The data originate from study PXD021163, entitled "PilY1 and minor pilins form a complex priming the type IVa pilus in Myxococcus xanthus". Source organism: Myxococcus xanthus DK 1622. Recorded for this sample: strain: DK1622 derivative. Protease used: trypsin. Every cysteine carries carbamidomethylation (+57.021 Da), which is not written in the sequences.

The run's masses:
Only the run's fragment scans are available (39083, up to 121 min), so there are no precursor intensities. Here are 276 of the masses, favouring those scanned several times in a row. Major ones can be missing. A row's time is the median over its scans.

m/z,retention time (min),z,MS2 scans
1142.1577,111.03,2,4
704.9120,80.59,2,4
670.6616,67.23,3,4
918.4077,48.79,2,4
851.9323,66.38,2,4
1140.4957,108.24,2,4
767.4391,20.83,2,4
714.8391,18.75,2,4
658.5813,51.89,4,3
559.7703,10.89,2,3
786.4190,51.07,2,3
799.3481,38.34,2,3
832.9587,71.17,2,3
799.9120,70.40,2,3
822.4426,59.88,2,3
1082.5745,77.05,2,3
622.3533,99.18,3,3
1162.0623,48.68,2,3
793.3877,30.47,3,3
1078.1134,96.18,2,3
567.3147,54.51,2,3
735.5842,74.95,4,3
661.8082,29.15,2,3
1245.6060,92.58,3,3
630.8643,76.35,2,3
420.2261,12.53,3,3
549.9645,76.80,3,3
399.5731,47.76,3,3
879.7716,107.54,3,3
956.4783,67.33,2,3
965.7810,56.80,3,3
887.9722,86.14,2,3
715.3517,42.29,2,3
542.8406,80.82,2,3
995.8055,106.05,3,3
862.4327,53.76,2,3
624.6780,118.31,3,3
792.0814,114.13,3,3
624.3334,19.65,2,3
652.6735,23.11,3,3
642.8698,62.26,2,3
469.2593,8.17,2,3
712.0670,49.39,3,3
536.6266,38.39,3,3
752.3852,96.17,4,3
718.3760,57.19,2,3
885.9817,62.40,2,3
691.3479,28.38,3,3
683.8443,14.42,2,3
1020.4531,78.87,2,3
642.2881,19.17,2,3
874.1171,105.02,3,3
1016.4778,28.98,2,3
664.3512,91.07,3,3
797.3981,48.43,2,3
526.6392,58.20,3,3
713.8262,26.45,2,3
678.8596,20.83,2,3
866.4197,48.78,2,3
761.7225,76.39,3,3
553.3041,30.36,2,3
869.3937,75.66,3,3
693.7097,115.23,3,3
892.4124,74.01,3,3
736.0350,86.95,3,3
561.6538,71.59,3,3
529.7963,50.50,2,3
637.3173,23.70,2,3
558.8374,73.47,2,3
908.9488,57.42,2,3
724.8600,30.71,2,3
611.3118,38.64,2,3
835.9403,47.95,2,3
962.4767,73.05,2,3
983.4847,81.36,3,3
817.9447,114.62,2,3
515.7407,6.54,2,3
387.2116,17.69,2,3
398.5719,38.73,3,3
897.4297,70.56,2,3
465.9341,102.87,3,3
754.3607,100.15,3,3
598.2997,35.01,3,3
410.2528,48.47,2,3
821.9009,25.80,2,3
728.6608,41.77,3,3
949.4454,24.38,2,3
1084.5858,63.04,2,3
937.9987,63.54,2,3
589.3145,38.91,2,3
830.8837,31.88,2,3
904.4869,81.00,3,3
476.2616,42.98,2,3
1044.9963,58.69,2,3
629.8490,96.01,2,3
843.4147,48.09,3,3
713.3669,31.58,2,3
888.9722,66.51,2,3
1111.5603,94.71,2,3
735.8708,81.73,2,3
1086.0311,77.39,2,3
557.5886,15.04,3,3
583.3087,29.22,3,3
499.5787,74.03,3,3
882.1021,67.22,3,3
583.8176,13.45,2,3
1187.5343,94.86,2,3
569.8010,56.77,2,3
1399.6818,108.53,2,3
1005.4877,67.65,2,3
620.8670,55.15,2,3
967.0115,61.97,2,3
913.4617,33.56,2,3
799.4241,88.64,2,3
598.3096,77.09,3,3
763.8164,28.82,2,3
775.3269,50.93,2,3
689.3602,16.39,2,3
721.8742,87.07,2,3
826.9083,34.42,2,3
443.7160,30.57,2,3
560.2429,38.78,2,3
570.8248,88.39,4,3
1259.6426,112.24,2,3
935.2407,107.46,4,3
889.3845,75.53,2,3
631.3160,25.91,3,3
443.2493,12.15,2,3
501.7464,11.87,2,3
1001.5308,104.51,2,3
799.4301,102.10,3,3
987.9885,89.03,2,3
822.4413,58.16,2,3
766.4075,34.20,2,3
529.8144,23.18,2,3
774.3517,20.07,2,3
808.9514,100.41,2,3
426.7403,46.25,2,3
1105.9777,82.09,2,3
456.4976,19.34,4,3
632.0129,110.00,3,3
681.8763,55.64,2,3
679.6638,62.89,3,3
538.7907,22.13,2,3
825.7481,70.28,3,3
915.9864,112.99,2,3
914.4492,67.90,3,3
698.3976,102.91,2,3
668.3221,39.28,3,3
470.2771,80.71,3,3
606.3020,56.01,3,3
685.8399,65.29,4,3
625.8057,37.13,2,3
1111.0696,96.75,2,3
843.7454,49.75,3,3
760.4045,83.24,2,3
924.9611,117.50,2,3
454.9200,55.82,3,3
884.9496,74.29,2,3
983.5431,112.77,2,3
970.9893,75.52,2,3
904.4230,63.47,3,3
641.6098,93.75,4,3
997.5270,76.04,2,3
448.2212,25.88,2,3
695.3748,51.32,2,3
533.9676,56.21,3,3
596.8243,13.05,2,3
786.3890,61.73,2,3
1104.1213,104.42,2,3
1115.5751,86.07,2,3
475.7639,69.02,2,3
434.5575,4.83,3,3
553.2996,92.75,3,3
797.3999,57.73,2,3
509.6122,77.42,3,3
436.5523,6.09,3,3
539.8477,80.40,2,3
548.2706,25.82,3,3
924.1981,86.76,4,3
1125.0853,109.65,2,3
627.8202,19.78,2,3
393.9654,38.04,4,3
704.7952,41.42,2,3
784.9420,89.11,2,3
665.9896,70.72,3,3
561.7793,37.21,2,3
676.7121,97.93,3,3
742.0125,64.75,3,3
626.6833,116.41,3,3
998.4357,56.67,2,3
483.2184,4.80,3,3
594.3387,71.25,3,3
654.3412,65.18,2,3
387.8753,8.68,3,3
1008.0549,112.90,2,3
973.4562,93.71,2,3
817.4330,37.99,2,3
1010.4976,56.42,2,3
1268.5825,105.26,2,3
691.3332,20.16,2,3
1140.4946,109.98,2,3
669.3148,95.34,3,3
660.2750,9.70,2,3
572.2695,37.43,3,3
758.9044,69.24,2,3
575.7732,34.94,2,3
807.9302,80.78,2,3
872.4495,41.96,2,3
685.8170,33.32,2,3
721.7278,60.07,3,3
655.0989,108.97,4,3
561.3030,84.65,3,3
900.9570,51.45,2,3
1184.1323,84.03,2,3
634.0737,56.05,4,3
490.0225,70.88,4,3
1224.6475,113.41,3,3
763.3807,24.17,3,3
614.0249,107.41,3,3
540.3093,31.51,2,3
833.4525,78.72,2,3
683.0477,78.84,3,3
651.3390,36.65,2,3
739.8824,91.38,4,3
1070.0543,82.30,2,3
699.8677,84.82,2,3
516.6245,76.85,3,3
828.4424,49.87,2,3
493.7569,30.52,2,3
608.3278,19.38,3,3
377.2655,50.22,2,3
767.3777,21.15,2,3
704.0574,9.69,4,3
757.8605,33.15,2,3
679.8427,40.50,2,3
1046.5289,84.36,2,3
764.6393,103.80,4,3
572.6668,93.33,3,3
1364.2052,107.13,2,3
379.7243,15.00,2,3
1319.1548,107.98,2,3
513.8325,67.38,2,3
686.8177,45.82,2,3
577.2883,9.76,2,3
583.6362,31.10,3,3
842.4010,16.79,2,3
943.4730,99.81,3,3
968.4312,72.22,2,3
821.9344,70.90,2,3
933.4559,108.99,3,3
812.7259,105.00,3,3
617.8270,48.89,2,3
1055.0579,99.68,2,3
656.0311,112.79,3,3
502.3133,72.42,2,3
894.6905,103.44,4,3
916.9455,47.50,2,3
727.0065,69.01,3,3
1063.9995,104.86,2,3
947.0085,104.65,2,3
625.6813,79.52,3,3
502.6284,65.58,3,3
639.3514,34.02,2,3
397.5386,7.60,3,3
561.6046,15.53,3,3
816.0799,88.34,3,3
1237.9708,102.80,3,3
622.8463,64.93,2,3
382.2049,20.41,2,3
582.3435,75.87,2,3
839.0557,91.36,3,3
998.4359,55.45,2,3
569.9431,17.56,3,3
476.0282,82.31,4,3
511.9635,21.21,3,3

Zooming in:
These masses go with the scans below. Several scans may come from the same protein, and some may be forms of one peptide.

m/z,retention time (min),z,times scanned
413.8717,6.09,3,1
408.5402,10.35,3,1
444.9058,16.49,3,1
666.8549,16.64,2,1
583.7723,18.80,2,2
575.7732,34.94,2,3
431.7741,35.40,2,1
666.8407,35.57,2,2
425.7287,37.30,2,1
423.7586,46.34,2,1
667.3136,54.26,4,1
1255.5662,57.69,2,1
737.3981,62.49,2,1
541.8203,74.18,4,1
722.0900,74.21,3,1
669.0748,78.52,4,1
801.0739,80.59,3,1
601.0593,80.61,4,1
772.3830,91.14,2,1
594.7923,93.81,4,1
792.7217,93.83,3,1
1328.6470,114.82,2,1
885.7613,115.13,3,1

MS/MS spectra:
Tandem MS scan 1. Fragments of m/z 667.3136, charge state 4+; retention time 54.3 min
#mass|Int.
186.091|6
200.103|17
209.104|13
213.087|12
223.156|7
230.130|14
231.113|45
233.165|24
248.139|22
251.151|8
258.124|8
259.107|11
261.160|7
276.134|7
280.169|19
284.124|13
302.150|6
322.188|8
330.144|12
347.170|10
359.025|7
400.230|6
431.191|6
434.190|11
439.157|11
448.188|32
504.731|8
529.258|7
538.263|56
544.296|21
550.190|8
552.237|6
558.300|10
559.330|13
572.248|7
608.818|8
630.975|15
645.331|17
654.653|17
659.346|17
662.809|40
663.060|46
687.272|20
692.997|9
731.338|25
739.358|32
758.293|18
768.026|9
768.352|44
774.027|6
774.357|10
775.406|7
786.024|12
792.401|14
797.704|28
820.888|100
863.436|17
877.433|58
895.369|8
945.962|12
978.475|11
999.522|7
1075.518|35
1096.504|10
Putative peptide: QFAQDDAHIYCTEAQITDEVRR [0.99]
Assigned peaks: 200.103 int(AQ), 209.104 int(AH), 223.156 int(HI-CO), 248.139 a2, 251.151 int(HI), 258.124 b2-H2O, 259.107 b2-NH3, 276.134 b2, 280.169 y4++, 322.188 int(AHI), 330.144 b3-NH3, 347.170 b3, 439.157 int(DDAH), 448.188 b8-H2O++, 504.731 b9-H2O++, 544.296 y9++, 559.330 y4, 572.248 b5-H2O, 608.818 y10++, 630.975 y15+++, 654.653 y16+++, 659.346 y11++, 662.809 parent-H2O++++, 663.060 parent-NH3++++, 687.272 b6-H2O, 692.997 y17+++, 731.338 y18+++, 739.358 y12++, 774.027 y19+++, 774.357 y19+++ isotope, 775.406 y6, 797.704 y20+++, 820.888 y13++, 877.433 y14++, 895.369 b8-H2O, 945.962 y15++, 999.522 y8-NH3, 1096.504 y18++

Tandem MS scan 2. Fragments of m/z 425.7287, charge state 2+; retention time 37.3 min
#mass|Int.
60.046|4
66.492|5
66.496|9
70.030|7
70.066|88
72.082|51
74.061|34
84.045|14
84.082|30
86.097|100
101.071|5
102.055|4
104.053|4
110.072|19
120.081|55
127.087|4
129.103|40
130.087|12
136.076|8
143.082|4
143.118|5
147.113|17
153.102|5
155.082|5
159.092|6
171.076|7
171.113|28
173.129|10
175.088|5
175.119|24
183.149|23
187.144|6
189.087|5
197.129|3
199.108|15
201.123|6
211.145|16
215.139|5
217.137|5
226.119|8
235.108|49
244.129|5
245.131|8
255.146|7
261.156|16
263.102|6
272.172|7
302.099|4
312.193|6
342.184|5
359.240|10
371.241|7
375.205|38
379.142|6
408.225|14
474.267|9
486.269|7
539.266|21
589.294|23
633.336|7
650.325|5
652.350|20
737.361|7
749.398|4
Putative peptide: TPLMFNK [0.99]
Assigned peaks: 70.066 immonium P, 74.061 a1, 84.082 immonium K-NH3, 86.097 immonium L/I, 104.053 immonium M, 120.081 immonium F, 129.103 y1-H2O, 130.087 y1-NH3, 147.113 y1, 171.113 a2, 183.149 int(PL-CO), 199.108 b2, 211.145 int(PL), 217.137 int(LM-CO), 244.129 y2-NH3, 245.131 int(LM), 261.156 y2, 312.193 b3, 342.184 int(PLM), 375.205 y6++, 408.225 y3, 539.266 y4, 652.350 y5, 749.398 y6

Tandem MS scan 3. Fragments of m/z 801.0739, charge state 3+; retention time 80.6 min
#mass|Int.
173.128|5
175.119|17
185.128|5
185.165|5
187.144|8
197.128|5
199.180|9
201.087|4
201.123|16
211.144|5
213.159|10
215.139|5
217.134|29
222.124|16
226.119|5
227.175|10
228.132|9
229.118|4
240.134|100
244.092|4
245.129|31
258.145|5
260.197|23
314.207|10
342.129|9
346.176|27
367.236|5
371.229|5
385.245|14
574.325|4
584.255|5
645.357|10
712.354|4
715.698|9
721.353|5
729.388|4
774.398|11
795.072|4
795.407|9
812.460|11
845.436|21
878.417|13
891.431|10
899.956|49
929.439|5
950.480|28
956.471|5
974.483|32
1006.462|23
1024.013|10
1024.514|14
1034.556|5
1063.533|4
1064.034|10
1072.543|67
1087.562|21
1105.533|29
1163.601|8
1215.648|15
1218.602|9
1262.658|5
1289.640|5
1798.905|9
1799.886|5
Putative peptide: EKPFTPEDLEKIEAEANAELK [0.99]
Assigned peaks: 201.087 int(EA), 201.123 int(DL-CO), 217.134 int(PF-CO), 229.118 int(DL), 240.134 b2-H2O, 245.129 int(PF), 258.145 b2, 260.197 y2, 342.129 int(PED), 346.176 int(PFT), 371.229 y3-H2O, 584.255 int(PEDLE), 645.357 y6, 712.354 int(PEDLEK), 729.388 y13++, 774.398 y7, 795.072 parent-H2O+++, 795.407 parent-NH3+++, 845.436 y8, 899.956 y16++, 950.480 y17++, 956.471 y9-H2O, 974.483 y9, 1024.013 y18++, 1024.514 y18++ isotope, 1063.533 y19-H2O++, 1064.034 y19-NH3++, 1072.543 y19++, 1087.562 y10, 1215.648 y11, 1798.905 y16

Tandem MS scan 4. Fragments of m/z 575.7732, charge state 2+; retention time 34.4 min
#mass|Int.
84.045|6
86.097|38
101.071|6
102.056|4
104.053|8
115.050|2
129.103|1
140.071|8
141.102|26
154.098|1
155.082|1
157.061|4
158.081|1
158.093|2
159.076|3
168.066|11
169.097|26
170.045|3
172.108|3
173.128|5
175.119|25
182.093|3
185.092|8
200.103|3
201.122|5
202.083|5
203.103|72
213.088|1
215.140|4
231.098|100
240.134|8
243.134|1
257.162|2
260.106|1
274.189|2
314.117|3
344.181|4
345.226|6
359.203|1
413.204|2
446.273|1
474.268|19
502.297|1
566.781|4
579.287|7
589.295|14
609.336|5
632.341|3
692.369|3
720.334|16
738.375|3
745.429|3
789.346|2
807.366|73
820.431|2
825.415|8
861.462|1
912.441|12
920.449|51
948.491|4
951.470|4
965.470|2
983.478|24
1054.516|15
Putative peptide: TEISMDEAVR [0.99]
Assigned peaks: 84.045 immonium E-H2O, 86.097 immonium L/I, 102.056 immonium E, 104.053 immonium M, 158.093 y1-NH3, 173.128 int(IS-CO), 175.119 y1, 201.122 int(IS), 203.103 a2, 213.088 b2-H2O, 215.140 int(EI-CO), 231.098 b2, 243.134 int(EI), 257.162 y2-NH3, 274.189 y2, 344.181 b3, 345.226 y3, 413.204 b4-H2O, 474.268 y4, 589.295 y5, 720.334 y6, 807.366 y7, 920.449 y8
Likely interfering peptide: QAMQLGYSPR [z=2] - 200.103 b2, 359.203 y3, 579.287 y5, 692.369 y6, 820.431 y7, 951.470 y8

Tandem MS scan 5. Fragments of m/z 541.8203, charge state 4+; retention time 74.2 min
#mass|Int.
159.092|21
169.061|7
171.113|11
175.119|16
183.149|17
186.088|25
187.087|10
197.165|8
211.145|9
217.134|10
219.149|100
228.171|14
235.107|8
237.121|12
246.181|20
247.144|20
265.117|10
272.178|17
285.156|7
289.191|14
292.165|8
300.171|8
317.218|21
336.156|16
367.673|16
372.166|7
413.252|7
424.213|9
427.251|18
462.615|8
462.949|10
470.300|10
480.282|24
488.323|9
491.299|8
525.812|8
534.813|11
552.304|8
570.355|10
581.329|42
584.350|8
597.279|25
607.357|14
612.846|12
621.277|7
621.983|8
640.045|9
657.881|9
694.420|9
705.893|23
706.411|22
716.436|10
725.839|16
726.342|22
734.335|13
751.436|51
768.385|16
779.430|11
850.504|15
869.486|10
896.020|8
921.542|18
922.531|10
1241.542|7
Putative peptide: FVKLLDHVYKAVGLTYAVK [0.99]
Assigned peaks: 219.149 a2, 228.171 y2-H2O, 246.181 y2, 247.144 b2, 317.218 y3, 336.156 int(TYA), 427.251 b7++, 470.300 int(KLLD), 480.282 y4, 488.323 b4, 581.329 y5, 640.045 y17+++, 657.881 b11++, 694.420 y6, 716.436 b6, 751.436 y7, 850.504 y8, 921.542 y9

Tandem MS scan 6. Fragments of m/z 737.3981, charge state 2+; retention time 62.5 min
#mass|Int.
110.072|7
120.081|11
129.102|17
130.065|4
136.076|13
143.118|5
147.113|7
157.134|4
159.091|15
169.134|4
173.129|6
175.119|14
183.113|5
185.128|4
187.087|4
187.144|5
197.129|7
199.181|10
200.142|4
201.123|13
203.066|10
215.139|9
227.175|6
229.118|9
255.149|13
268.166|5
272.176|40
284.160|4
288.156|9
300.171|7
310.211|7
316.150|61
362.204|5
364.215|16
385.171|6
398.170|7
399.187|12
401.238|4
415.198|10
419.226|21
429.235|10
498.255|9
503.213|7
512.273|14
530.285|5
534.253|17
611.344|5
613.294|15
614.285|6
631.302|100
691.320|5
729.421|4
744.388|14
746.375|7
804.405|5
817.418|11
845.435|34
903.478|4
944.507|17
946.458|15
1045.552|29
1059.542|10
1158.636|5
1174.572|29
Putative peptide: SDIITVTLPDGSQK [0.90]
Assigned peaks: 129.102 y1-H2O, 147.113 y1, 173.129 int(TV-CO), 183.113 int(TV-H2O), 187.144 int(IT-CO), 197.129 int(IT-H2O), 199.181 int(II-CO), 201.123 int(TV), 203.066 b2, 215.139 int(IT), 227.175 int(II), 229.118 int(DI), 288.156 a3, 316.150 b3, 362.204 y3, 401.238 a4, 419.226 y4, 429.235 b4, 512.273 b5-H2O, 530.285 b5, 534.253 y5, 611.344 b6-H2O, 613.294 y6-H2O, 631.302 y6, 744.388 y7, 845.435 y8, 944.507 y9, 1045.552 y10, 1158.636 y11

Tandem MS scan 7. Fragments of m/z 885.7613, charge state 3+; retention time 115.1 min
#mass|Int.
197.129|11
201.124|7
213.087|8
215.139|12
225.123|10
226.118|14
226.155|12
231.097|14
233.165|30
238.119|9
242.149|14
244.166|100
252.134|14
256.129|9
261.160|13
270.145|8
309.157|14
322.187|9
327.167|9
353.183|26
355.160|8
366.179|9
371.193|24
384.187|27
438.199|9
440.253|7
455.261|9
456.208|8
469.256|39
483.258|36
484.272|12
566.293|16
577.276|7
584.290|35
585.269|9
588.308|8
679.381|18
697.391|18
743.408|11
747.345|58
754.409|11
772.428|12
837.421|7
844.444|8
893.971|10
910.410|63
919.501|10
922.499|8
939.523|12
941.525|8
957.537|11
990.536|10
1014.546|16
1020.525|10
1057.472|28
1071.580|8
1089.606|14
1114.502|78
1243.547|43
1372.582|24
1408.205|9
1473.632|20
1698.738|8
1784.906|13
Putative peptide: LFPGTQVTIGPATEEGFYYDFFR [0.99]
Assigned peaks: 197.129 int(TI-H2O), 201.124 int(VT), 213.087 int(TE-H2O), 215.139 int(TI), 226.118 int(GPA), 231.097 int(TE), 233.165 a2, 238.119 int(PGT-H2O), 252.134 int(PAT-H2O), 256.129 int(PGT), 261.160 b2, 270.145 int(PAT), 322.187 y2, 327.167 int(GPAT), 384.187 int(PGTQ), 469.256 y3, 483.258 int(PGTQV), 584.290 y4, 743.408 b7, 747.345 y5, 844.444 b8, 910.410 y6, 939.523 b9-H2O, 957.537 b9, 1057.472 y7, 1114.502 y8, 1243.547 y9, 1372.582 y10, 1473.632 y11, 1698.738 y14
Likely interfering peptide: SRPPEVTGEEAVSQVVAFNAGLELR [z=3] - 772.428 y7, 919.501 y8, 990.536 y9, 1089.606 y10

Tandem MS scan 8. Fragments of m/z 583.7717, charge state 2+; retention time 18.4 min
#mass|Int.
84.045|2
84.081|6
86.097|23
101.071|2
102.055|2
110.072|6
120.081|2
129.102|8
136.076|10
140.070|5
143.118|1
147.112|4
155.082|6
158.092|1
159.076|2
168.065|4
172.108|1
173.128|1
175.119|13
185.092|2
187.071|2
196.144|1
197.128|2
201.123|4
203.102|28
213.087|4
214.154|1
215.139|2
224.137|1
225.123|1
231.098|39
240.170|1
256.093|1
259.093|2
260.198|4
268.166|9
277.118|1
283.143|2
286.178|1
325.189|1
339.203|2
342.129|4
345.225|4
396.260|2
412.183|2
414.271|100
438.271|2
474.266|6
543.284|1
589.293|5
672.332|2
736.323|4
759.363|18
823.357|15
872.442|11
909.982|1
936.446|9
Relative to scan 4, this peptide measures about 16.00 Da heavier. The peaks in common include scan 4's b2, y1, y3, y4 and y5. Shifted by that mass: scan 4's y6 to 736.323, y7 to 823.357, y8 to 936.446.
Putative peptide: TEISM[Oxidation]DEAVR [0.99]
Assigned peaks: 84.045 immonium E-H2O, 86.097 immonium L/I, 102.055 immonium E, 158.092 y1-NH3, 175.119 y1, 203.102 a2, 213.087 b2-H2O, 231.098 b2, 345.225 y3, 412.183 y7++, 474.266 y4, 589.293 y5, 672.332 y6-CH4SO, 736.323 y6, 759.363 y7-CH4SO, 823.357 y7, 872.442 y8-CH4SO, 936.446 y8

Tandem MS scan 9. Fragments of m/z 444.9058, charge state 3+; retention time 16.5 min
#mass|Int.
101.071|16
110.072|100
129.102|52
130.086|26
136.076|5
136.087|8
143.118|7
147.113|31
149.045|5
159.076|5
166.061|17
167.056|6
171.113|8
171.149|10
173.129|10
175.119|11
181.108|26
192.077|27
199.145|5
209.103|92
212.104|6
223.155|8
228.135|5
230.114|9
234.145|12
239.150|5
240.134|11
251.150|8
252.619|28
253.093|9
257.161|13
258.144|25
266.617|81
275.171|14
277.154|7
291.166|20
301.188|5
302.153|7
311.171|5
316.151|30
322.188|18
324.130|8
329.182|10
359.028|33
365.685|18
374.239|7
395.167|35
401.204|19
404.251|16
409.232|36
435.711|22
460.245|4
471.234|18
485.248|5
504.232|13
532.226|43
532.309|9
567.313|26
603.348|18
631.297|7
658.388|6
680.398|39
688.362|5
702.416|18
Putative peptide: HDAAHVVASAVQK [0.99]
Assigned peaks: 101.071 immonium Q, 110.072 immonium H, 129.102 y1-H2O, 130.086 y1-NH3, 143.118 int(VA-CO), 147.113 y1, 159.076 int(AS), 171.113 int(VA), 171.149 int(VV-CO), 181.108 int(AH-CO), 199.145 int(VV), 209.103 int(AH), 212.104 int(ASA-H2O), 228.135 int(VQ), 230.114 int(ASA), 253.093 b2, 257.161 y2-H2O, 258.144 y2-NH3, 266.617 b5++, 275.171 y2, 316.151 b6++, 324.130 b3, 329.182 int(VASA), 365.685 b7++, 374.239 y3, 395.167 b4, 401.204 b8++, 435.711 b9-H2O++, 471.234 b10-H2O++, 504.232 a5, 532.226 b5, 532.309 y5, 603.348 y6, 631.297 b6, 702.416 y7

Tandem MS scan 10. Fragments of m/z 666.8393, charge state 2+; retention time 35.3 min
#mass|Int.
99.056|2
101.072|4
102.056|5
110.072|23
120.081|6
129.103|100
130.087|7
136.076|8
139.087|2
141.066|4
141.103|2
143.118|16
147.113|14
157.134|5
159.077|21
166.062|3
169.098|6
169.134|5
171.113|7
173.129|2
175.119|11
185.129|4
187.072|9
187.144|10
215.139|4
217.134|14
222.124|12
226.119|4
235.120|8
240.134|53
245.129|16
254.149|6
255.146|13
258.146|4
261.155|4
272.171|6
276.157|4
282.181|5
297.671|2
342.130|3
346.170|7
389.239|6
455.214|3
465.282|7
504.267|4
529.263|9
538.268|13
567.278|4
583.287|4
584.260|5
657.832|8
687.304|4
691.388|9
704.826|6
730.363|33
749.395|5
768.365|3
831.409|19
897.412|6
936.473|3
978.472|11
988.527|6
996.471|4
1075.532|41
Relative to scan 3, this peptide measures about 1068.54 Da lighter. The peaks in common include that scan's b2. Moved by the same mass, divided by the ion's charge: that scan's y11 to 147.113 (y1 here), y16 to 730.363 (y6 here), y19++ to 538.268 (y9++ here).
Putative peptide: EKPFTPEDLEK [0.99]
Assigned peaks: 102.056 a1, 120.081 immonium F, 129.103 y1-H2O, 130.087 y1-NH3, 147.113 y1, 240.134 b2-H2O, 258.146 b2, 276.157 y2, 342.130 int(PED), 389.239 y3, 455.214 int(PEDL), 504.267 y4, 529.263 b9++, 538.268 y9++, 584.260 int(PEDLE), 657.832 parent-H2O++, 687.304 int(PFTPED), 730.363 y6, 831.409 y7, 978.472 y8, 1075.532 y9

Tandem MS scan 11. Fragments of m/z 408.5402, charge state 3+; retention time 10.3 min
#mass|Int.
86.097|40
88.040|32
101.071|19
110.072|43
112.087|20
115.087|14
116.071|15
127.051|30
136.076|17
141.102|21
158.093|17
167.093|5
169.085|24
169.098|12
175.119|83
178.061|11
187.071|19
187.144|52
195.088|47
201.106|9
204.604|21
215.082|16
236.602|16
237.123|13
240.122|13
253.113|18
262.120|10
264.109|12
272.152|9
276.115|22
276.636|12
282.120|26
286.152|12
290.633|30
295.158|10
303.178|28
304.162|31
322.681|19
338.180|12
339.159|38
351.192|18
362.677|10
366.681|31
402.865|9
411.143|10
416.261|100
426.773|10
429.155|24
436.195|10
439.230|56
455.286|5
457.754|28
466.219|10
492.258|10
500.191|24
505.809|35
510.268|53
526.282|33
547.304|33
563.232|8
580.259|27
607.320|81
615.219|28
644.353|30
Putative peptide: GDHRNPMLQR [0.99]
Assigned peaks: 86.097 immonium L/I, 88.040 immonium D, 101.071 immonium Q, 110.072 immonium H, 112.087 immonium R-NH3, 158.093 y1-NH3, 175.119 y1, 282.120 a3, 286.152 y2-NH3, 290.633 b5++, 303.178 y2, 322.681 y5++, 339.159 b6++, 351.192 y8+++, 402.865 parent-NH3+++, 416.261 y3, 457.754 y7++, 466.219 b4, 526.282 y8++, 547.304 y4, 563.232 b5-NH3, 580.259 b5, 644.353 y5
Likely interfering peptide: GHSM[Oxidation]ADPATYR [z=3] - 195.088 b2, 338.180 y2, 429.155 b4, 439.230 y3, 500.191 b5, 510.268 y4, 607.320 y5, 615.219 b6

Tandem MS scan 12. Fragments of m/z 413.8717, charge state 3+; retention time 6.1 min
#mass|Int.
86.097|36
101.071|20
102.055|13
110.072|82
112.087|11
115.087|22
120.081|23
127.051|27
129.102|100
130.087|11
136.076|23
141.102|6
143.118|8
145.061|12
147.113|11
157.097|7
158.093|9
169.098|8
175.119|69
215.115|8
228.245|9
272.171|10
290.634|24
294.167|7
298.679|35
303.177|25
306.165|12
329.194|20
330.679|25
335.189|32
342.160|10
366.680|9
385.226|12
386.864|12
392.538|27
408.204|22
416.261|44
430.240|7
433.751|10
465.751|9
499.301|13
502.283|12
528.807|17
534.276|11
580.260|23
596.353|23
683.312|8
Against scan 11, this peptide measures about 15.99 Da heavier. The peaks in common include that scan's b5, b5++, y1, y2 and y3. Moved by the same mass, divided by the ion's charge: that scan's y5++ to 330.679, y7++ to 465.751, y8++ to 534.276.
Putative peptide: GDHRNPM[Oxidation]LQR [0.99]
Assigned peaks: 86.097 immonium L/I, 101.071 immonium Q, 110.072 immonium H, 112.087 immonium R-NH3, 145.061 a2, 158.093 y1-NH3, 175.119 y1, 290.634 b5++, 294.167 int(HR), 298.679 y5-CH4SO++, 303.177 y2, 330.679 y5++, 392.538 parent-CH4SO+++, 416.261 y3, 433.751 y7-CH4SO++, 465.751 y7++, 499.301 y4-CH4SO, 502.283 y8-CH4SO++, 534.276 y8++, 580.260 b5, 596.353 y5-CH4SO

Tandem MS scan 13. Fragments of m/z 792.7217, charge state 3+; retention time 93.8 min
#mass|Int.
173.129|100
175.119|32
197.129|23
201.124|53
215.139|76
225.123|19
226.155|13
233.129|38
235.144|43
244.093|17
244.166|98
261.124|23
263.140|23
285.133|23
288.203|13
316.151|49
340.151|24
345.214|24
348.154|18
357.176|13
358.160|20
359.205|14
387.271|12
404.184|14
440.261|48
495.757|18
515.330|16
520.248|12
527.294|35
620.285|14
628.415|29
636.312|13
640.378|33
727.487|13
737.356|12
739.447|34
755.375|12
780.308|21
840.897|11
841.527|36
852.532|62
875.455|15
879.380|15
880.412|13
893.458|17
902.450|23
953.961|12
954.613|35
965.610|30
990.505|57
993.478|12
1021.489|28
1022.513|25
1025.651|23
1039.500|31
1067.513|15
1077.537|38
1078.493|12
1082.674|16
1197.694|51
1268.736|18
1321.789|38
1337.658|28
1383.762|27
Putative peptide: ELDLFHFHPYSPGSAFWTPK [0.99]
Assigned peaks: 215.139 a2, 225.123 b2-H2O, 226.155 y2-H2O, 244.166 y2, 340.151 b3-H2O, 345.214 y3, 348.154 int(PYS), 358.160 b3, 495.757 y9++, 520.248 b8++, 737.356 b6-H2O, 755.375 b6, 840.897 b15-H2O++, 875.455 y8-H2O, 893.458 y8, 902.450 b7, 990.505 y9, 1021.489 b8-H2O, 1039.500 b8, 1067.513 y18++, 1077.537 y10, 1337.658 y12
Likely interfering peptide: YVGGELILVLSPPAR [z=2] - 175.119 y1, 263.140 b2, 440.261 y4, 527.294 y5, 640.378 y6, 739.447 y7, 852.532 y8, 965.610 y9, 1321.789 y13

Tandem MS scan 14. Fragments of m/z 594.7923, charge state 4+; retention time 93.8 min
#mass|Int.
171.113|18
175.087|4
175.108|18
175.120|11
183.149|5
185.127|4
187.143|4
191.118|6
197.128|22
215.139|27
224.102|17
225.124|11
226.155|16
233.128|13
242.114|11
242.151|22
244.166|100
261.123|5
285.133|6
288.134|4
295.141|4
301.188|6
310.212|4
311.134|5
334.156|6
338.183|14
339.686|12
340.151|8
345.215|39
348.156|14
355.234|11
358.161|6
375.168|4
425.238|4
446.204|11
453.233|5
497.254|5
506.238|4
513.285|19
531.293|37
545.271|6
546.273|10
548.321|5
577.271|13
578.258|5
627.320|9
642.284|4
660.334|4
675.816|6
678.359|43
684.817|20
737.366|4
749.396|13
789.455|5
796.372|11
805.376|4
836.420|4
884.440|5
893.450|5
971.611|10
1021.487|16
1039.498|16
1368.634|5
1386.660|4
The same neutral mass as scan 13, in a different charge state and at about the same time. Recurring here: scan 13's b3, b8, y2, y3 and y8.
Putative peptide: ELDLFHFHPYSPGSAFWTPK [0.99]
Assigned peaks: 215.139 a2, 224.102 int(SPG-H2O), 225.124 b2-H2O, 226.155 y2-H2O, 233.128 int(PY-CO), 242.114 int(SPG), 244.166 y2, 261.123 int(PY), 285.133 int(FH), 288.134 int(WT), 334.156 int(FW), 339.686 y5++, 340.151 b3-H2O, 345.215 y3, 348.156 int(PYS), 358.161 b3, 453.233 b4-H2O, 506.238 int(AFWT), 513.285 y4-H2O, 531.293 y4, 660.334 y12-H2O++, 678.359 y5, 684.817 b11-H2O++, 737.366 b6-H2O, 749.396 y6, 805.376 b14-H2O++, 836.420 y7, 884.440 b7-H2O, 893.450 y8, 1021.487 b8-H2O, 1039.498 b8, 1368.634 b11-H2O, 1386.660 b11

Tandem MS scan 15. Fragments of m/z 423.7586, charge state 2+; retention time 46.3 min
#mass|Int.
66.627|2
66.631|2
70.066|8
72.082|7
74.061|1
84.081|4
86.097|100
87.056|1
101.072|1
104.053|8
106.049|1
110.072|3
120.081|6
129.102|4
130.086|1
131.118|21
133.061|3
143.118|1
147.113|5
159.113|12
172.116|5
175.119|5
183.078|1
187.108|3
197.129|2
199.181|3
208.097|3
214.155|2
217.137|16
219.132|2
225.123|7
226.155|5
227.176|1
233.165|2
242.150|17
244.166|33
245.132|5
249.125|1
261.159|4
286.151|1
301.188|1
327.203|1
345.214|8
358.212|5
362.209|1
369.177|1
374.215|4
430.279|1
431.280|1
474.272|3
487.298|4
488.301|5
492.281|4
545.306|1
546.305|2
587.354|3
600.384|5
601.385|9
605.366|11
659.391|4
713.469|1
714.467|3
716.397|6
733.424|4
Putative peptide: LQIFTPK [0.99]
Assigned peaks: 70.066 immonium P, 74.061 immonium T, 84.081 immonium K-NH3, 86.097 immonium L/I, 101.072 immonium Q, 120.081 immonium F, 129.102 y1-H2O, 130.086 y1-NH3, 147.113 y1, 214.155 a2, 225.123 b2-NH3, 226.155 y2-H2O, 233.165 int(IF-CO), 242.150 b2, 244.166 y2, 249.125 int(FT), 261.159 int(IF), 327.203 y3-H2O, 345.214 y3, 358.212 y6-H2O++, 362.209 int(IFT), 474.272 y4-H2O, 492.281 y4, 587.354 y5-H2O, 605.366 y5, 716.397 y6-NH3, 733.424 y6

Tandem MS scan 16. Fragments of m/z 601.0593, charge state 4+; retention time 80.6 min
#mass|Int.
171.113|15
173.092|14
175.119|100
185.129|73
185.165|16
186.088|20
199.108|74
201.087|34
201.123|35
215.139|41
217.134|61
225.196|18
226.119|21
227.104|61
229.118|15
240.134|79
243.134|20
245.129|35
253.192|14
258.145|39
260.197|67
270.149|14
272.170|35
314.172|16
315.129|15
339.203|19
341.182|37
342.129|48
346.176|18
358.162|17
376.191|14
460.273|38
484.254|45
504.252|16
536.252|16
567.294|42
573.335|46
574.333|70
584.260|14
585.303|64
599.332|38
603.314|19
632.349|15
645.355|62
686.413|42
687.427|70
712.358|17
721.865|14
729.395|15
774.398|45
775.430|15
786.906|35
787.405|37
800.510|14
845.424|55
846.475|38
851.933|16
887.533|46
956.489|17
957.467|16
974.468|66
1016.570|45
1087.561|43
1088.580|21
The same neutral mass as scan 3, at another charge and at about the same time. Shared peaks include scan 3's b2, y2, y6, y7, y8, y9, y10 and y13++.
Putative peptide: EKPFTPEDLEKIEAEANAELK [0.99]
Assigned peaks: 240.134 b2-H2O, 258.145 b2, 260.197 y2, 314.172 y6-H2O++, 315.129 int(EAN), 342.129 int(PED), 346.176 int(PFT), 358.162 int(EDL), 460.273 y4, 484.254 b4-H2O, 585.303 b5-H2O, 599.332 y11-H2O++, 603.314 b5, 645.355 y6, 729.395 y13++, 774.398 y7, 786.906 y14++, 787.405 y14++ isotope, 845.424 y8, 957.467 y9-NH3, 974.468 y9, 1087.561 y10

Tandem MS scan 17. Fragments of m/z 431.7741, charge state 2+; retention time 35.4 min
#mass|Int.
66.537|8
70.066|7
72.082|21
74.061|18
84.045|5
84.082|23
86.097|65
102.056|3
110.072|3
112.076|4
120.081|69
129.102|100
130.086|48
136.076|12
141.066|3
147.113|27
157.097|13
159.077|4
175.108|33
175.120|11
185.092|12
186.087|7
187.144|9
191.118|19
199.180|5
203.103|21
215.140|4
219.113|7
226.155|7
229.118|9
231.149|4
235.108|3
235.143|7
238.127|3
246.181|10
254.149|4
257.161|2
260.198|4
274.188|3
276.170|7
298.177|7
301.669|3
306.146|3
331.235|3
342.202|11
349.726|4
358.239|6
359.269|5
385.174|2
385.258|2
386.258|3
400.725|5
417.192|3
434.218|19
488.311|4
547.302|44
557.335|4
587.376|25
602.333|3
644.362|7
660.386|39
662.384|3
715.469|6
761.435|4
Putative peptide: FKVEIVK [0.99]
Assigned peaks: 72.082 immonium V, 84.045 immonium E-H2O, 84.082 immonium K-NH3, 86.097 immonium L/I, 102.056 immonium E, 120.081 immonium F, 129.102 y1-H2O, 130.086 y1-NH3, 147.113 y1, 246.181 y2, 276.170 b2, 342.202 int(VEI), 349.726 y6-NH3++, 358.239 y6++, 359.269 y3, 488.311 y4, 587.376 y5, 715.469 y6

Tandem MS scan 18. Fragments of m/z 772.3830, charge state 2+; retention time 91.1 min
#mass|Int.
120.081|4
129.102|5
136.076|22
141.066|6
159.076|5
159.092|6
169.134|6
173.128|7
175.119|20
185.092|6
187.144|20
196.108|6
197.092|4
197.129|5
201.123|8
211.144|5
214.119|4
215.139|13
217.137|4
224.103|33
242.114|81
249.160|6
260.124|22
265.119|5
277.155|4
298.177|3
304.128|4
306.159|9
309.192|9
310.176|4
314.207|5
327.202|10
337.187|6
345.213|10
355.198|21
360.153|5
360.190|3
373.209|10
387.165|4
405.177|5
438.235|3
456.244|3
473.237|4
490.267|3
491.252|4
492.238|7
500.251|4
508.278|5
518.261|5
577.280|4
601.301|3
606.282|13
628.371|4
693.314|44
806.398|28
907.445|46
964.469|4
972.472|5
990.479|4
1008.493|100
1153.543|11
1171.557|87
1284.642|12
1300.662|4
Putative peptide: GTTLYTTLSNWMR [0.99]
Assigned peaks: 136.076 immonium Y, 141.066 b2-H2O, 159.076 b2, 159.092 immonium W, 173.128 int(LS-CO), 175.119 y1, 187.144 int(TL-CO), 197.129 int(TL-H2O), 201.123 int(LS), 215.139 int(TL), 242.114 b3-H2O, 249.160 int(LY-CO), 260.124 b3, 265.119 int(YT), 277.155 int(LY), 306.159 y2, 345.213 a4, 355.198 b4-H2O, 373.209 b4, 492.238 y3, 518.261 b5-H2O, 577.280 y9-H2O++, 606.282 y4, 693.314 y5, 806.398 y6, 907.445 y7, 990.479 y8-H2O, 1008.493 y8, 1153.543 y9-H2O, 1171.557 y9, 1284.642 y10

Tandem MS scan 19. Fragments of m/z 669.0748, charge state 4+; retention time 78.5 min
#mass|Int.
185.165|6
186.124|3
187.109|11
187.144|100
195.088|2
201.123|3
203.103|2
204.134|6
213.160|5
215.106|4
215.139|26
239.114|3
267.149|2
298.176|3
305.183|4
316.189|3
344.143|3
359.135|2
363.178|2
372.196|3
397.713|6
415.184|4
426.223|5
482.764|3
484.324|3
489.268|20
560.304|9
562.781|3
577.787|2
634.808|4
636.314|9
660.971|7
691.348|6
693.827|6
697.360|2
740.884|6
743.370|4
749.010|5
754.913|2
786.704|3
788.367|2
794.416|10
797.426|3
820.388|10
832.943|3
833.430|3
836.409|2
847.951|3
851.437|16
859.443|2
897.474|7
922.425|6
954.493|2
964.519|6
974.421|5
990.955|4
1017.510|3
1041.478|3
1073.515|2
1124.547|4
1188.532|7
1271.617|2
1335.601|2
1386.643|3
Putative peptide: TLTLYTHGDWVDFCLGPHAPSTGK [0.99]
Assigned peaks: 186.124 y2-H2O, 187.109 y2-NH3, 187.144 a2, 195.088 int(HG), 204.134 y2, 215.139 b2, 239.114 int(TH), 298.176 b3-H2O, 305.183 y3, 316.189 b3, 359.135 int(GDW), 363.178 int(GPHA), 397.713 y8++, 426.223 y9++, 482.764 y10++, 489.268 y5, 560.304 y6, 562.781 y11++, 636.314 y12++, 660.971 y18+++, 693.827 y13++, 697.360 y7, 743.370 y14++, 749.010 y20+++, 786.704 y21+++, 794.416 y8, 820.388 y22+++, 833.430 y9-H2O, 836.409 y15++, 851.437 y9, 922.425 y17++, 964.519 y10, 990.955 y18++, 1041.478 y19++, 1124.547 y11, 1271.617 y12, 1386.643 y13
Likely interfering peptide: DVEALVLGGHGDDM[Oxidation]VPLVR [z=3] - 344.143 b3, 415.184 b4, 484.324 y4, 1017.510 y9

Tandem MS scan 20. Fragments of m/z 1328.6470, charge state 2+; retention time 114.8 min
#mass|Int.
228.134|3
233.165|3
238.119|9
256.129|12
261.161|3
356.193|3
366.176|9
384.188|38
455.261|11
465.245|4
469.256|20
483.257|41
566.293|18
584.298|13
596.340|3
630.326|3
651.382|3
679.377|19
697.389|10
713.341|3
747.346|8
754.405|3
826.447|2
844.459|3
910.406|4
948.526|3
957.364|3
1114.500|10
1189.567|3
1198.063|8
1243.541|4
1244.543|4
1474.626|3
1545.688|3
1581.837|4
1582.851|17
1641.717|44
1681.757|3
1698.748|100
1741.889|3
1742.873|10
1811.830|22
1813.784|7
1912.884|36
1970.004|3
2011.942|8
Putative peptide: LFPGTQVTIGPATEEGFYYDFFR at M+1 [0.99]
Assigned peaks: 228.134 int(QV), 233.165 a2, 238.119 int(PGT-H2O), 256.129 int(PGT), 261.161 b2, 384.188 int(PGTQ), 469.256 y3, 483.257 int(PGTQV), 747.346 y5, 826.447 b8-H2O, 844.459 b8, 910.406 y6, 1114.500 y8, 1189.567 y21-NH3++, 1198.063 y21++, 1243.541 y9, 1244.543 y9 isotope, 1641.717 y13, 1698.748 y14, 1811.830 y15, 1912.884 y16, 2011.942 y17

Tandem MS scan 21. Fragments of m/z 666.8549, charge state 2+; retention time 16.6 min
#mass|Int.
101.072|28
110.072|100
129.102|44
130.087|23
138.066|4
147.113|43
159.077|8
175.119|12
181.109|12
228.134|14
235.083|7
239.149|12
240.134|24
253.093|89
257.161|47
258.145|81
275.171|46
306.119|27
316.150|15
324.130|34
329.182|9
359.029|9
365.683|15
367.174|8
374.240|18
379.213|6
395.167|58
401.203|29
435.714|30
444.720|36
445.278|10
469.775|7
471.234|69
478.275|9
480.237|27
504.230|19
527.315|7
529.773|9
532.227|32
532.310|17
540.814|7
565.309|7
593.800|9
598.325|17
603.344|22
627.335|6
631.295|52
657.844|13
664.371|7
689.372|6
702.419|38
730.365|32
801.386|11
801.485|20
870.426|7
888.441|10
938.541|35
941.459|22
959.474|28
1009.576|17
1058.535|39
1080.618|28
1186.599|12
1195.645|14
Same neutral mass as scan 9, at another charge and at about the same time. The peaks in common include scan 9's b7++, b8++, y1, y2, y3, y5, y6 and y7.
Putative peptide: HDAAHVVASAVQK [0.99]
Assigned peaks: 101.072 immonium Q, 110.072 immonium H, 129.102 y1-H2O, 130.087 y1-NH3, 147.113 y1, 159.077 int(AS), 228.134 int(VQ), 235.083 b2-H2O, 253.093 b2, 257.161 y2-H2O, 258.145 y2-NH3, 275.171 y2, 306.119 b3-H2O, 316.150 b6++, 324.130 b3, 329.182 int(VASA), 365.683 b7++, 367.174 a4, 374.240 y3, 395.167 b4, 401.203 b8++, 435.714 b9-H2O++, 444.720 b9++, 445.278 y4, 469.775 y9++, 471.234 b10-H2O++, 480.237 b10++, 504.230 a5, 529.773 b11++, 532.227 b5, 532.310 y5, 540.814 y11++, 593.800 b12++, 598.325 y12++, 603.344 y6, 631.295 b6, 657.844 parent-H2O++, 702.419 y7, 730.365 b7, 801.485 y8, 870.426 b9-H2O, 888.441 b9, 938.541 y9, 941.459 b10-H2O, 959.474 b10, 1009.576 y10, 1058.535 b11, 1080.618 y11, 1186.599 b12, 1195.645 y12

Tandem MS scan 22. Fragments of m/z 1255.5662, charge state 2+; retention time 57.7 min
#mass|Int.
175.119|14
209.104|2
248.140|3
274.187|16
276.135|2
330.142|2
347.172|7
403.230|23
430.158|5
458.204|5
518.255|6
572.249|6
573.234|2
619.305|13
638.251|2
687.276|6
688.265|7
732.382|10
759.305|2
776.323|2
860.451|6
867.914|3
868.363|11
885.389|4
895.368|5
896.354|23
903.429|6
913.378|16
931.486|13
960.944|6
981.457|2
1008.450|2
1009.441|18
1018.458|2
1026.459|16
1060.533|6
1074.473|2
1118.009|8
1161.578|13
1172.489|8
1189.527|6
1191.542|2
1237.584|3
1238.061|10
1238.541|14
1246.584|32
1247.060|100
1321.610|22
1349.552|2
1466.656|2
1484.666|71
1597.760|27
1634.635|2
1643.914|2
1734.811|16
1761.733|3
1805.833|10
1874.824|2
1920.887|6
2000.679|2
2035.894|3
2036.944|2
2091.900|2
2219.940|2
Relative to scan 1, this peptide measures about 156.11 Da lighter. The peaks in common include that scan's b2 and b3. Moved by the same mass, divided by the ion's charge: scan 1's y4 to 403.230 (y3 here), y6 to 619.305 (y5 here), y15++ to 867.914 (y14++ here), y18++ to 1018.458 (y17++ here).
Putative peptide: QFAQDDAHIYCTEAQITDEVR [0.99]
Assigned peaks: 175.119 y1, 209.104 int(AH), 248.140 a2, 274.187 y2, 276.135 b2, 330.142 b3-NH3, 347.172 b3, 403.230 y3, 430.158 int(AQDD), 458.204 b4-NH3, 518.255 y4, 572.249 b5-H2O, 573.234 b5-NH3, 619.305 y5, 687.276 b6-H2O, 688.265 b6-NH3, 732.382 y6, 759.305 b7-NH3, 776.323 b7, 860.451 y7, 867.914 y14++, 885.389 a8, 895.368 b8-H2O, 896.354 b8-NH3, 903.429 y15++, 913.378 b8, 931.486 y8, 960.944 y16++, 1008.450 b9-H2O, 1009.441 b9-NH3, 1018.458 y17++, 1026.459 b9, 1060.533 y9, 1118.009 y19++, 1161.578 y10, 1172.489 b10-NH3, 1189.527 b10, 1191.542 y20++, 1247.060 parent-NH3++, 1321.610 y11, 1349.552 b11, 1466.656 y12-H2O, 1484.666 y12, 1597.760 y13, 1734.811 y14, 1761.733 b15-NH3, 1805.833 y15, 1874.824 b16-NH3, 1920.887 y16, 2035.894 y17, 2219.940 b19-NH3

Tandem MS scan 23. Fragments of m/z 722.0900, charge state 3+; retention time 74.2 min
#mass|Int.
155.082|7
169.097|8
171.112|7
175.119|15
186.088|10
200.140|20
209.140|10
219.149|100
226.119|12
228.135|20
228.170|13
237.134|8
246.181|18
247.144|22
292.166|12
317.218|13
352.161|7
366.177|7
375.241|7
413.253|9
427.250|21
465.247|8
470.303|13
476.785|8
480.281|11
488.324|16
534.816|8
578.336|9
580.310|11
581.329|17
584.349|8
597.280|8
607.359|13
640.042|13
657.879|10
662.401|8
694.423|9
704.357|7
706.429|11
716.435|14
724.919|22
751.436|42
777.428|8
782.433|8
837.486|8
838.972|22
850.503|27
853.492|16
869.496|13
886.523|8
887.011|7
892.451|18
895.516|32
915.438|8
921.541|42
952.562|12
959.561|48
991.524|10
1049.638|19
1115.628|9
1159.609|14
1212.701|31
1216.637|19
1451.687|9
Same neutral mass as scan 5, at another charge and at about the same time. Recurring here: scan 5's y2, y3, y4, y5, y7, y8, y9 and y17+++.
Putative peptide: FVKLLDHVYKAVGLTYAVK [0.99]
Assigned peaks: 171.112 int(AV), 200.140 int(KA), 209.140 int(HV-CO), 219.149 a2, 228.135 int(AVG), 228.170 y2-H2O, 237.134 int(HV), 246.181 y2, 247.144 b2, 292.166 int(YK), 317.218 y3, 352.161 int(DHV), 366.177 int(LDH), 375.241 b3, 427.250 b7++, 465.247 int(LDHV), 476.785 b8++, 480.281 y4, 488.324 b4, 581.329 y5, 640.042 y17+++, 657.879 b11++, 716.435 b6, 724.919 y13++, 751.436 y7, 782.433 y14++, 838.972 y15++, 850.503 y8, 853.492 b7, 895.516 y16++, 921.541 y9, 952.562 b8, 959.561 y17++, 1049.638 y10, 1115.628 b9, 1212.701 y11

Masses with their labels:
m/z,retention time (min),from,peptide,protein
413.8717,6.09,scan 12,GDHRNPM[Oxidation]LQR,thrS
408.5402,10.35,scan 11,GDHRNPMLQR,thrS
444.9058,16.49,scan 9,HDAAHVVASAVQK,thrS
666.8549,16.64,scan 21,HDAAHVVASAVQK,thrS
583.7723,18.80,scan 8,TEISM[Oxidation]DEAVR,thrS
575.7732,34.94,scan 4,TEISMDEAVR,thrS
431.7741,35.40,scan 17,FKVEIVK,thrS
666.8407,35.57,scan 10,EKPFTPEDLEK,thrS
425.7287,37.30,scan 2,TPLMFNK,thrS
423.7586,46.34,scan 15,LQIFTPK,thrS
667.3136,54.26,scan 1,QFAQDDAHIYCTEAQITDEVRR,thrS
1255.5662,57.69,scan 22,QFAQDDAHIYCTEAQITDEVR,thrS
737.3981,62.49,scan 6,SDIITVTLPDGSQK,thrS
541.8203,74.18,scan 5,FVKLLDHVYKAVGLTYAVK,thrS
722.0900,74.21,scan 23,FVKLLDHVYKAVGLTYAVK,thrS
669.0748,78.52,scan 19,TLTLYTHGDWVDFCLGPHAPSTGK,thrS
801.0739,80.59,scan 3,EKPFTPEDLEKIEAEANAELK,thrS
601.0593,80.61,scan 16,EKPFTPEDLEKIEAEANAELK,thrS
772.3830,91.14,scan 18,GTTLYTTLSNWMR,thrS
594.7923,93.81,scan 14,ELDLFHFHPYSPGSAFWTPK,thrS
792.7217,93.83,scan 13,ELDLFHFHPYSPGSAFWTPK,thrS
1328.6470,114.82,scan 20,LFPGTQVTIGPATEEGFYYDFFR at M+1,thrS
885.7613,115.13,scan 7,LFPGTQVTIGPATEEGFYYDFFR,thrS

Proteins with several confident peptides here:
- Scans 1, 2, 3, 4, 5, 6, 7, 8, 9, 10, 11, 12, 13, 14, 15, 16, 17, 18, 19, 20, 21, 22 and 23: 16 peptides of Threonine--tRNA ligase (thrS, Q1D6E3). These scans cover residues 2-15, 61-67, 77-133, 141-150, 159-165, 174-197, 213-222, 255-287, 300-306 and 386-426 of its 642 residues.